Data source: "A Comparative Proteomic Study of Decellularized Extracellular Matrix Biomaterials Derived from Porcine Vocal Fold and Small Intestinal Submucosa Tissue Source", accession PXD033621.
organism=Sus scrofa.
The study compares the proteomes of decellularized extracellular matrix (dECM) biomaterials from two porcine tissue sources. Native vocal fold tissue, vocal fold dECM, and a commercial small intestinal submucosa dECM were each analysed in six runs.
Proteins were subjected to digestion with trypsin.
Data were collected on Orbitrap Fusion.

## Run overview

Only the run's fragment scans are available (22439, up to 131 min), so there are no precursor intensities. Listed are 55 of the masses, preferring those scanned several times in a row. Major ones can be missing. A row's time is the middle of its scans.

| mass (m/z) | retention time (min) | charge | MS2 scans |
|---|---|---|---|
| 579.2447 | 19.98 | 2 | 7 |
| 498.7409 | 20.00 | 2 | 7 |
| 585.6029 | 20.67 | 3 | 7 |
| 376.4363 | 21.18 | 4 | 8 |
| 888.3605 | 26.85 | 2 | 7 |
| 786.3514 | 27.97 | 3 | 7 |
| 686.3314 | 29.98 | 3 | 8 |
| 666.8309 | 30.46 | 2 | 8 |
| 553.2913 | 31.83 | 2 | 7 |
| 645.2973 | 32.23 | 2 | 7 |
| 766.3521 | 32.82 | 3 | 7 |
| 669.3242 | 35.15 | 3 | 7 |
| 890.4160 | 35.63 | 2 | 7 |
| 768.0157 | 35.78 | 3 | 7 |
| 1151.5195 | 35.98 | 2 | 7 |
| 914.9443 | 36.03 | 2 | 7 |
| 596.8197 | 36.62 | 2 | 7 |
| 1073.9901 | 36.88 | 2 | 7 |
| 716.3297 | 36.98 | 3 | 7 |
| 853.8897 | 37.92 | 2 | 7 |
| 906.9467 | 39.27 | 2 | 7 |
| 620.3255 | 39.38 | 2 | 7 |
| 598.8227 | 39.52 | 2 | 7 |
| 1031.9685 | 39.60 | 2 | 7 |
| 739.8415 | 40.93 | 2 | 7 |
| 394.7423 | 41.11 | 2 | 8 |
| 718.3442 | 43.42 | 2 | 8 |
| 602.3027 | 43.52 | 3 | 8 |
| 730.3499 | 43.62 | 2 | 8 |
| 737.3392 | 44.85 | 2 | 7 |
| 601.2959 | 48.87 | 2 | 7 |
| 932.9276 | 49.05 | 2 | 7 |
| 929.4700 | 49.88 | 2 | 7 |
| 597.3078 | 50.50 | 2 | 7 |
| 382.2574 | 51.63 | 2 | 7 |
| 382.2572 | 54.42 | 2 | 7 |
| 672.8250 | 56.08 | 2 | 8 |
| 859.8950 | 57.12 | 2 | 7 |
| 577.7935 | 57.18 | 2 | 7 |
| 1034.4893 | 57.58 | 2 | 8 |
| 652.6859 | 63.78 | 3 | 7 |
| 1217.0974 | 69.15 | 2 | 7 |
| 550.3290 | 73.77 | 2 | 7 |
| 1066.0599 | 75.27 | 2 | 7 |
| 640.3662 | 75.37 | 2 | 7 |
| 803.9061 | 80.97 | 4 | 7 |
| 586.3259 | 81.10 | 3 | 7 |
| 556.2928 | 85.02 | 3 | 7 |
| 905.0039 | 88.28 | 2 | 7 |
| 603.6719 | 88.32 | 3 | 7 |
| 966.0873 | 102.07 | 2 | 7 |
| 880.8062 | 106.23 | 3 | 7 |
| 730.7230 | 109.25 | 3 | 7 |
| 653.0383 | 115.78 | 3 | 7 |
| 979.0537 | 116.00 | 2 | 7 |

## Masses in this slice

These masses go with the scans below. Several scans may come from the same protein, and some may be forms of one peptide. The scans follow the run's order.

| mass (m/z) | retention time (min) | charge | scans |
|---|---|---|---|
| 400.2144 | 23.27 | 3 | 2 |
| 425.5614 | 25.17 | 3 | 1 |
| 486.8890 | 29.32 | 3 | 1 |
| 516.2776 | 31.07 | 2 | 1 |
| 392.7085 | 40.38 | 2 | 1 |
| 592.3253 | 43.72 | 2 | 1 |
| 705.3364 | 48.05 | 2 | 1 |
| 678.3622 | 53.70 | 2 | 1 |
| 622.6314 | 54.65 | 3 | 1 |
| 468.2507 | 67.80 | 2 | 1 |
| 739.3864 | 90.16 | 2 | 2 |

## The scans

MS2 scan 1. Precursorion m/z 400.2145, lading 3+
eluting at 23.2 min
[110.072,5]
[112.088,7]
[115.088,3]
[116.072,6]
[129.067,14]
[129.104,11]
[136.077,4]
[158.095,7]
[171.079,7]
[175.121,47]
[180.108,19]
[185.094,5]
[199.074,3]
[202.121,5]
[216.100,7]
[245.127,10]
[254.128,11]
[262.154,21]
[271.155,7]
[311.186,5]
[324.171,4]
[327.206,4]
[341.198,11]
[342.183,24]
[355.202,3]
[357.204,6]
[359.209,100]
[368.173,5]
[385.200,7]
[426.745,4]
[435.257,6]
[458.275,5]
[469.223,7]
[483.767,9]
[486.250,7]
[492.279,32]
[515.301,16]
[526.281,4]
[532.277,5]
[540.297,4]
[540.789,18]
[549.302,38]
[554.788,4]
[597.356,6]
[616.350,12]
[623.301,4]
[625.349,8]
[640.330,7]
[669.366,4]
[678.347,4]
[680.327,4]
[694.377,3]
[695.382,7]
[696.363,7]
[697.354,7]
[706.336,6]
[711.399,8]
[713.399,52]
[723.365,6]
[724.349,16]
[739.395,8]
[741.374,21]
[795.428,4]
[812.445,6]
Top hit: TNNRPTGVPSR - 99%
Protein: Ig-like domain-containing protein (A0A8D1T040)
Ion assignments: 359.209 [y3] | 713.399 [y7] | 175.121 [y1] | 549.302 [y10^2] | 492.279 [y9^2] | 342.183 [y3-17] | 262.154 [y2] | 741.374 [b7] | 180.108 [y3^2] | 540.789 [y10-17^2] | 724.349 [b7-17] | 515.301 [y5] | 616.350 [y6] | 341.198 [y3-18] | 245.127 [y2-17] | 483.767 [y9-17^2] | 158.095 [y1-17] | 271.155 [int. NR] | 216.100 [b2] | 112.088 [imm(R-17)] | 385.200 [int. NNR] | 469.223 [b4-17] | 486.250 [b4] | 435.257 [y8^2] | 723.365 [b7-18] | 357.204 [y7^2] | 458.275 [y4] | 185.094 [int. PS] | 426.745 [y8-17^2] | 540.297 [y10-18^2] | 199.074 [b2-17] | 355.202 [int. PTGV]

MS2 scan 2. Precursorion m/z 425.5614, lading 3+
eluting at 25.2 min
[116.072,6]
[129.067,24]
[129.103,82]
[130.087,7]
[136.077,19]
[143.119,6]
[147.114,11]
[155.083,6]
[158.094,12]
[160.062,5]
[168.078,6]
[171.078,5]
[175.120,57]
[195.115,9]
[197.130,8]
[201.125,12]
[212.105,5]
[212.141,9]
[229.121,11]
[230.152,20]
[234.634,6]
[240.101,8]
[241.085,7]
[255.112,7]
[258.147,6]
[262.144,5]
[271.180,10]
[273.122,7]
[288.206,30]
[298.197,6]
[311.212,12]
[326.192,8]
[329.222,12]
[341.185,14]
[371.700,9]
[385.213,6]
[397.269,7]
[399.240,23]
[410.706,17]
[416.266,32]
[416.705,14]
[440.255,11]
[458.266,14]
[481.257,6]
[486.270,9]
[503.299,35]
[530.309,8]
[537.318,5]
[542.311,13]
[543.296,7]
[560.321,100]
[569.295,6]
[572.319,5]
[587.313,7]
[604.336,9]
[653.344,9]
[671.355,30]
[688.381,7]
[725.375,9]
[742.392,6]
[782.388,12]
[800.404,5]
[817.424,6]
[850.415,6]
Top hit: TKVEEQGSQLR - 98%
Protein: Apolipoprotein E (APOE, P18650)
Ion assignments: 560.321 [y5] | 175.120 [y1] | 503.299 [y4] | 416.266 [y3] | 671.355 [y6-17] | 288.206 [y2] | 399.240 [y3-17] | 230.152 [b2] | 458.266 [b4] | 542.311 [y5-18] | 329.222 [b3] | 201.125 [int. VE-28] | 311.212 [b3-18] | 158.094 [y1-17] | 229.121 [int. VE] | 440.255 [b4-18] | 271.180 [y2-17] | 212.141 [b2-18] | 486.270 [y4-17] | 273.122 [int. QGS] | 255.112 [int. QGS-18] | 688.381 [y6] | 543.296 [y5-17] | 587.313 [b5] | 817.424 [y7] | 569.295 [b5-18] | 800.404 [y7-17]

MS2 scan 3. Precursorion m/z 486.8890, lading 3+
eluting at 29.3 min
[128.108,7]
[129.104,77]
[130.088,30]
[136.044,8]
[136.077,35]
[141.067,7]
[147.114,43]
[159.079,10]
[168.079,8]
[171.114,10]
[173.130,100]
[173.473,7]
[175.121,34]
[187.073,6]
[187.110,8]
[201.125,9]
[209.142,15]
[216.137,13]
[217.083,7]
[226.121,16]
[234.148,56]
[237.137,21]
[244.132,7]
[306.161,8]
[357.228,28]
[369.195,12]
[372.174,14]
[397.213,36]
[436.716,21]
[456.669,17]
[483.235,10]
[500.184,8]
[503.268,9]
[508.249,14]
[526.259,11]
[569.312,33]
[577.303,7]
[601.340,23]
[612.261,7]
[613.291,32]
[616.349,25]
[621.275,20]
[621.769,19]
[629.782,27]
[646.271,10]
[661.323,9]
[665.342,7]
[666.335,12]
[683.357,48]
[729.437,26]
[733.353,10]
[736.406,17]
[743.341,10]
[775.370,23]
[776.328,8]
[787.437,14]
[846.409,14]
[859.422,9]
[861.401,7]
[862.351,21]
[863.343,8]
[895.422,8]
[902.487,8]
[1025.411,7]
Top hit: SIRPDNM(+31.99)SEYSK - 90%
Protein: histone deacetylase (A0A8D1N085)
Ion assignments: 173.130 [a2] | 129.104 [y1-18] | 234.148 [y2] | 683.357 [b6] | 147.114 [y1] | 397.213 [y3] | 136.077 [imm(Y)] | 569.312 [b5] | 613.291 [y5] | 130.088 [y1-17] | 357.228 [b3] | 629.782 [y10^2] | 621.275 [y10-17^2] | 508.249 [y4-18] | 216.137 [y2-18] | 369.195 [int. RPD] | 666.335 [b6-17] | 526.259 [y4] | 483.235 [int. RPDN] | 201.125 [b2] | 776.328 [y6] | 665.342 [b6-18] | 217.083 [int. SE]

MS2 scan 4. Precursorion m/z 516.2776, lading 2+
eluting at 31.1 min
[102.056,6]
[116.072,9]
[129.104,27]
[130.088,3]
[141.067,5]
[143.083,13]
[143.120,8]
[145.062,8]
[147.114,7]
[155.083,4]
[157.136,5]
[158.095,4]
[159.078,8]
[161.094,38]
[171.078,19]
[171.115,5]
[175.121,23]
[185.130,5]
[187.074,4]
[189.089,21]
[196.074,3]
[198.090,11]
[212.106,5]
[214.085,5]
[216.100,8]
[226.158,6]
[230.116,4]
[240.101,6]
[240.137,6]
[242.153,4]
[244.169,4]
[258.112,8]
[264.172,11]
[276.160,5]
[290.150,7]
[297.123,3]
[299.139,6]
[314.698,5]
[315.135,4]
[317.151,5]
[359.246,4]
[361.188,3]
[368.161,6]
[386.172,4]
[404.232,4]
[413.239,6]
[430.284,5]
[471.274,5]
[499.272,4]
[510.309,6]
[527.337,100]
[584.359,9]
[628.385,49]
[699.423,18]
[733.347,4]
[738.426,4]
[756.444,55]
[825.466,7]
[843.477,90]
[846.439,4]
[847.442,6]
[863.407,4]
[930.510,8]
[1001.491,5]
Top hit: TSSGATPAAIR - 99%
Protein: Macrophage-capping protein (CAPG, A0A8D1VIE7)
Ion assignments: 527.337 [y5] | 843.477 [y9] | 756.444 [y8] | 628.385 [y6] | 161.094 [a2] | 175.121 [y1] | 189.089 [b2] | 171.078 [b2-18] | 699.423 [y7] | 143.083 [int. AA] | 264.172 [y5^2] | 198.090 [int. SGA-18] | 145.062 [int. SG] | 930.510 [y10] | 216.100 [int. SGA] | 258.112 [b3-18] | 825.466 [y9-18] | 240.137 [int. PAA] | 413.239 [y9-18^2] | 510.309 [y5-17] | 157.136 [int. AI-28] | 317.151 [int. SGAT] | 314.698 [y6^2] | 430.284 [y4] | 212.106 [int. GAT-18] | 185.130 [int. AI] | 386.172 [b5-18] | 230.116 [int. GAT] | 315.135 [b4-18] | 158.095 [y1-17] | 359.246 [y3]

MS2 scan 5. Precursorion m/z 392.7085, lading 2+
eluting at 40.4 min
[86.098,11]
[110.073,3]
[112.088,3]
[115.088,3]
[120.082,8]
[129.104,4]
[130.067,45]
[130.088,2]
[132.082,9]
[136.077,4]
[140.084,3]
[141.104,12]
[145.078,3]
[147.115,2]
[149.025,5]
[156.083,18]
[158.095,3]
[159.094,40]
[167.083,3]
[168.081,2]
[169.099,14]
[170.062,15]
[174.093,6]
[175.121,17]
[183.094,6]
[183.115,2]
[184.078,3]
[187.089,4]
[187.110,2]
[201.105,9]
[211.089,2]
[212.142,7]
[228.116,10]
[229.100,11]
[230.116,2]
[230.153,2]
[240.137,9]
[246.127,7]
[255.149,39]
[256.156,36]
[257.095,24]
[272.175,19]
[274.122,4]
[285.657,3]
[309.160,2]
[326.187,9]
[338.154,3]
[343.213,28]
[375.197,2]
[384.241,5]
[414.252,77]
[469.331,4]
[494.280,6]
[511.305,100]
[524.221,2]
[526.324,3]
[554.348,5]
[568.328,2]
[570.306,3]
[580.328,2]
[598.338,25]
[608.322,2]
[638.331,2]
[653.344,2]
Top hit: WSPAAPR - 99%
Protein: Complement component 4 binding protein alpha (C4BPA, A0A8D2BMT2)
Ion assignments: 511.305 [y5] | 414.252 [y4] | 159.094 [imm(W)] | 255.149 [y2-17] | 256.156 [y5^2] | 343.213 [y3] | 598.338 [y6] | 272.175 [y2] | 175.121 [y1] | 169.099 [int. PA] | 141.104 [int. PA-28] | 240.137 [int. PAA] | 326.187 [y3-17] | 246.127 [a2] | 494.280 [y5-17] | 274.122 [b2] | 158.095 [y1-17] | 112.088 [imm(R-17)] | 580.328 [y6-18]

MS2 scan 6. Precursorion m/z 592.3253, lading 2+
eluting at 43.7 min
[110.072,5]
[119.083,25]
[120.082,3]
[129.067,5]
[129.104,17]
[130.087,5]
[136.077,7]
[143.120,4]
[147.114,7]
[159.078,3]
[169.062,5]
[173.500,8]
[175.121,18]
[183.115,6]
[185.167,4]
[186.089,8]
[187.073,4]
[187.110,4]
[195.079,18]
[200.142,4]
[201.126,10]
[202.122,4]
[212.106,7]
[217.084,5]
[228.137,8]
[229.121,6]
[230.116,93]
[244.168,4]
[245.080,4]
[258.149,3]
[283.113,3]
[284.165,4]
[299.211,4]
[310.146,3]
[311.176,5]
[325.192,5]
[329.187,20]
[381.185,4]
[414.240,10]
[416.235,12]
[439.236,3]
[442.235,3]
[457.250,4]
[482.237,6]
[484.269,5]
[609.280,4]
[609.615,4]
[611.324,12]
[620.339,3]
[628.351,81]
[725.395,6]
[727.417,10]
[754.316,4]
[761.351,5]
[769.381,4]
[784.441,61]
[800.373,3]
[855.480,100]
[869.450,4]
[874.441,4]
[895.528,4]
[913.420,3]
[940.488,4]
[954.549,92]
Top hit: TQVAGVPVQER - 99%
Protein: Chitinase domain-containing protein 1 (A0A8D0ZNY9)
Ion assignments: 855.480 [y8] | 230.116 [b2] | 954.549 [y9] | 628.351 [y5] | 784.441 [y7] | 329.187 [b3] | 175.121 [y1] | 611.324 [y5-17] | 727.417 [y6] | 228.137 [int. QV] | 212.106 [b2-18] | 325.192 [int. PVQ] | 311.176 [b3-18] | 129.067 [int. AG] | 202.122 [a2] | 457.250 [b5] | 200.142 [int. QV-28] | 439.236 [b5-18]

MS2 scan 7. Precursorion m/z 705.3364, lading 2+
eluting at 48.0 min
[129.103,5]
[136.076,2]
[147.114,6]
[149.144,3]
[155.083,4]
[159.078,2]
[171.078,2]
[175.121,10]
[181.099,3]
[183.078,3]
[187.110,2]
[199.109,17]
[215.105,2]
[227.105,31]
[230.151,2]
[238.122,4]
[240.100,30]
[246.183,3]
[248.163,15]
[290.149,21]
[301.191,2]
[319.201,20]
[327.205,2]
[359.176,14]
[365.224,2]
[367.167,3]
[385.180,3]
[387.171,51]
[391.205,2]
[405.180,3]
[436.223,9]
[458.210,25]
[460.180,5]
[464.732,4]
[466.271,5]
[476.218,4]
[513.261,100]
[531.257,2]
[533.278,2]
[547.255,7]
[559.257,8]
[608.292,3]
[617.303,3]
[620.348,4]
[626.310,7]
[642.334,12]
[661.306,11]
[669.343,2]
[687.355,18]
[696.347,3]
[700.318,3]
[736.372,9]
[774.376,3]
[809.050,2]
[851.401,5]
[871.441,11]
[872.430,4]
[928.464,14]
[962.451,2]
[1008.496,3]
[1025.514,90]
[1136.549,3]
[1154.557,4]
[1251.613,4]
Top hit: GTPEPGPLNAADDR - 99%
Protein: Aspartyl aminopeptidase (DNPEP, A0A8D2C657)
Ion assignments: 513.261 [y10^2] | 1025.514 [y10] | 387.171 [y3-18] | 227.105 [int. PE] | 458.210 [y4-18] | 290.149 [y2] | 199.109 [int. TP] | 928.464 [y9] | 661.306 [y6] | 871.441 [y8] | 175.121 [y1] | 436.223 [y8^2] | 547.255 [y5] | 626.310 [y12^2] | 1251.613 [y12] | 238.122 [b3-18] | 155.083 [int. PG] | 464.732 [y9^2] | 476.218 [y4] | 1154.557 [y11] | 617.303 [y12-18^2] | 774.376 [y7] | 367.167 [b4-18] | 696.347 [p-18^2] | 1008.496 [y10-17] | 1136.549 [y11-18] | 385.180 [b4] | 181.099 [int. TP-18] | 405.180 [y3] | 159.078 [b2] | 365.224 [int. PGPL]

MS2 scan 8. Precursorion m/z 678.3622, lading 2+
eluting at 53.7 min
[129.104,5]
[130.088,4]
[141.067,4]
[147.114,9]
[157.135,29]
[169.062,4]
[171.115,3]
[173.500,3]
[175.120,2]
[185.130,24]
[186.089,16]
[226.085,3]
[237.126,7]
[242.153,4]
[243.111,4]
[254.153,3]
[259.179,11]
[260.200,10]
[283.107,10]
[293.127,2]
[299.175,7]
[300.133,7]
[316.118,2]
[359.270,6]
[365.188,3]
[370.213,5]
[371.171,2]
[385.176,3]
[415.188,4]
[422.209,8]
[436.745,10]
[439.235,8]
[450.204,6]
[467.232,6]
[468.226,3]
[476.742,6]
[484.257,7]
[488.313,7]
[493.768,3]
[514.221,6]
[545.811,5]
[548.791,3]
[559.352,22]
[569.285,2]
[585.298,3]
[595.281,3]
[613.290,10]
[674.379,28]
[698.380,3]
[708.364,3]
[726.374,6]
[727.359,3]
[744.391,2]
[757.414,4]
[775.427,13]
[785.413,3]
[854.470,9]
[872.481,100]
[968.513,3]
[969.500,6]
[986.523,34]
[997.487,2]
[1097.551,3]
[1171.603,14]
Top hit: ALGQNKSHTPFR - 99%
Protein: Kinesin-like protein (KIF2B, A0A8D1QPI7)
Ion assignments: 872.481 [y7] | 986.523 [y8] | 157.135 [a2] | 185.130 [b2] | 186.089 [int. GQ] | 1171.603 [y10] | 436.745 [y7^2] | 854.470 [y7-18] | 484.257 [b5] | 300.133 [int. GQN] | 299.175 [int. LGQ] | 467.232 [b5-17] | 726.374 [y6-18] | 969.500 [y8-17] | 370.213 [b4] | 242.153 [b3] | 243.111 [int. QN] | 968.513 [y8-18] | 548.791 [y9-18^2] | 727.359 [y6-17] | 493.768 [y8^2] | 1097.551 [y9-17] | 171.115 [int. LG] | 744.391 [y6] | 175.120 [y1]

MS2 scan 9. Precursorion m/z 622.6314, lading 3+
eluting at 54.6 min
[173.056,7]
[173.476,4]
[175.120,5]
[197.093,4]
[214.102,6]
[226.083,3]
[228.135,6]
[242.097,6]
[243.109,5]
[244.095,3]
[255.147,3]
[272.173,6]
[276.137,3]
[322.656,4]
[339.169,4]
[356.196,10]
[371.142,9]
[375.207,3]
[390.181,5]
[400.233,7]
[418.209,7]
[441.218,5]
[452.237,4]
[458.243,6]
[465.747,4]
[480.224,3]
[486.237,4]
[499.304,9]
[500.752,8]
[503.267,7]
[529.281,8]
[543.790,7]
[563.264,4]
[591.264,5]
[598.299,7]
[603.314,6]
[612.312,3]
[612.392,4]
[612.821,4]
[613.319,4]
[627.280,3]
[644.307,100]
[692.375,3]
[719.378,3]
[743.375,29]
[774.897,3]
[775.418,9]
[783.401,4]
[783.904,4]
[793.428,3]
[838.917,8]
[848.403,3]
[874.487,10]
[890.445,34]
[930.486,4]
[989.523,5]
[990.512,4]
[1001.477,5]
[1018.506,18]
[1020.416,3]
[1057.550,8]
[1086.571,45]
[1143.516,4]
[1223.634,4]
Top hit: GDQENVHPDVM(+31.99)LVQPR - 90%
Protein: Importin subunit beta-1 (A0A4X1UNJ1)
Ion assignments: 1086.571 [y9] | 874.487 [y7] | 775.418 [y6] | 499.304 [y4] | 838.917 [y14-17^2] | 543.790 [y9^2] | 173.056 [b2] | 400.233 [y3] | 272.173 [y2] | 603.314 [y10-18^2] | 175.120 [y1] | 989.523 [y8] | 612.392 [y5] | 783.904 [y13^2 M+1] | 1223.634 [y10] | 783.401 [y13^2] | 612.312 [y10^2] | 480.224 [int. ENVH] | 774.897 [y13-17^2] | 255.147 [y2-17]

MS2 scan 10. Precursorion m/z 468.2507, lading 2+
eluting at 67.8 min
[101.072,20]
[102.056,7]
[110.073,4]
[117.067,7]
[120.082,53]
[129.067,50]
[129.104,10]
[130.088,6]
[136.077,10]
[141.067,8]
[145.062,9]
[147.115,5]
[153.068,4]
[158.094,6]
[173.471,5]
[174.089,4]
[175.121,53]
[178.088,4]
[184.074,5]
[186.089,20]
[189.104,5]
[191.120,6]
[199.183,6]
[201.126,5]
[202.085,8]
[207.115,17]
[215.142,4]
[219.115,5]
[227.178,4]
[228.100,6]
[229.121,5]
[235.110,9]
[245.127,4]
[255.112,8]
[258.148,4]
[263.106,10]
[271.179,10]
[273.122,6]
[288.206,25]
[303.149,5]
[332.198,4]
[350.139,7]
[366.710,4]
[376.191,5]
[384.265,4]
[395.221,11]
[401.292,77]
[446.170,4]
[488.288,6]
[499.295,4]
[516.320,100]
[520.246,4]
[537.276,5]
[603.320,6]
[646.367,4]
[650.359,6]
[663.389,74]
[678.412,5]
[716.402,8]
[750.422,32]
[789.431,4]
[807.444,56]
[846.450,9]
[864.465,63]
Top hit: AGGSFDLLR - 99%
Protein: Synaptogyrin (SYNGR2, A0A4X1UQJ6)
Ion assignments: 516.320 [y4] | 401.292 [y3] | 663.389 [y5] | 864.465 [y8] | 807.444 [y7] | 175.121 [y1] | 120.082 [imm(F)] | 129.067 [b2] | 750.422 [y6] | 288.206 [y2] | 186.089 [b3] | 101.072 [a2] | 207.115 [int. SF-28] | 395.221 [y7-18^2] | 271.179 [y2-17] | 263.106 [int. FD] | 846.450 [y8-18] | 145.062 [int. GS] | 235.110 [int. SF] | 255.112 [b4-18] | 202.085 [int. GGS] | 350.139 [int. SFD] | 117.067 [int. GS-28] | 158.094 [a3] | 273.122 [b4] | 199.183 [int. LL-28] | 376.191 [int. FDL] | 201.126 [int. DL-28] | 184.074 [int. GGS-18] | 229.121 [int. DL] | 499.295 [y4-17] | 332.198 [y5^2] | 227.178 [int. LL] | 789.431 [y7-18] | 245.127 [a4] | 646.367 [y5-17] | 384.265 [y3-17] | 366.710 [y6-18^2]

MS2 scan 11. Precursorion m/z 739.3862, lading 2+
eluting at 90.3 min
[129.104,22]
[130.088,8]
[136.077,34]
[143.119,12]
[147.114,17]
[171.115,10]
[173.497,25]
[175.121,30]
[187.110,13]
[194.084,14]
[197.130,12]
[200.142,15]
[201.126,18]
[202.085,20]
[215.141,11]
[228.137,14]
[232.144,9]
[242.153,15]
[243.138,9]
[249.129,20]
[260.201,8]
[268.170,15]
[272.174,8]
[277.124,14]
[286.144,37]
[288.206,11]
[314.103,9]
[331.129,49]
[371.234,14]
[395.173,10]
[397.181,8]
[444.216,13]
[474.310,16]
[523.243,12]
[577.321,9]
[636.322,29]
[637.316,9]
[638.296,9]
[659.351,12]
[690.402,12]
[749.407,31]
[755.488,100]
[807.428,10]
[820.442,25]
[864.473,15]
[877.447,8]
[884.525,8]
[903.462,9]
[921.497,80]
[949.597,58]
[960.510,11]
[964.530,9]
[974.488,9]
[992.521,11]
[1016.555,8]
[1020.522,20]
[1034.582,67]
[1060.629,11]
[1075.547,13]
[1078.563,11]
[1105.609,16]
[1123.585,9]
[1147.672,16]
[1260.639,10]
Top hit: SNEILTAIIQGM(+31.99)R - 90%
Protein: Importin subunit beta-1 (A0A4X1UNJ1)
Ion assignments: 921.497 [y8] | 1034.582 [y9] | 331.129 [b3] | 749.407 [y6] | 175.121 [y1] | 636.322 [y5] | 820.442 [y7] | 202.085 [b2] | 1147.672 [y10] | 444.216 [b4] | 523.243 [y4] | 395.173 [y3] | 314.103 [b3-17] | 1016.555 [y9-18]

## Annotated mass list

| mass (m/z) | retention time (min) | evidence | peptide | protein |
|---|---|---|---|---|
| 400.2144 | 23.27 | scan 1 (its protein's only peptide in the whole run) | TNNRPTGVPSR | Ig-like domain-containing protein (A0A8D1T040) (rests on one peptide) |
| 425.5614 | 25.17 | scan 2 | TKVEEQGSQLR | APOE |
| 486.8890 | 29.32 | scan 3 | SIRPDNM(+31.99)SEYSK | histone deacetylase (A0A8D1N085) |
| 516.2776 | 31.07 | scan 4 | TSSGATPAAIR | CAPG |
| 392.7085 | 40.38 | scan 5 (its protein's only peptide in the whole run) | WSPAAPR | C4BPA (rests on one peptide) |
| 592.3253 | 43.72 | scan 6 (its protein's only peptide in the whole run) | TQVAGVPVQER | Chitinase domain-containing protein 1 (A0A8D0ZNY9) (rests on one peptide) |
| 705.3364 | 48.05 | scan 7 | GTPEPGPLNAADDR | DNPEP |
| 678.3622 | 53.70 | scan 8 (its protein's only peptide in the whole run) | ALGQNKSHTPFR | KIF2B (rests on one peptide) |
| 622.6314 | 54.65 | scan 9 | GDQENVHPDVM(+31.99)LVQPR | Importin subunit beta-1 (A0A4X1UNJ1) |
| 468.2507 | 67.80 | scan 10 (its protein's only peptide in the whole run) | AGGSFDLLR | SYNGR2 (rests on one peptide) |
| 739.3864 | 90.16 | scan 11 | SNEILTAIIQGM(+31.99)R | Importin subunit beta-1 (A0A4X1UNJ1) |

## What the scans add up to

- Scans 9 and 11: 2 peptides of Importin subunit beta-1 (A0A4X1UNJ1). These scans cover residues 170-182 and 780-795 of its 879 residues.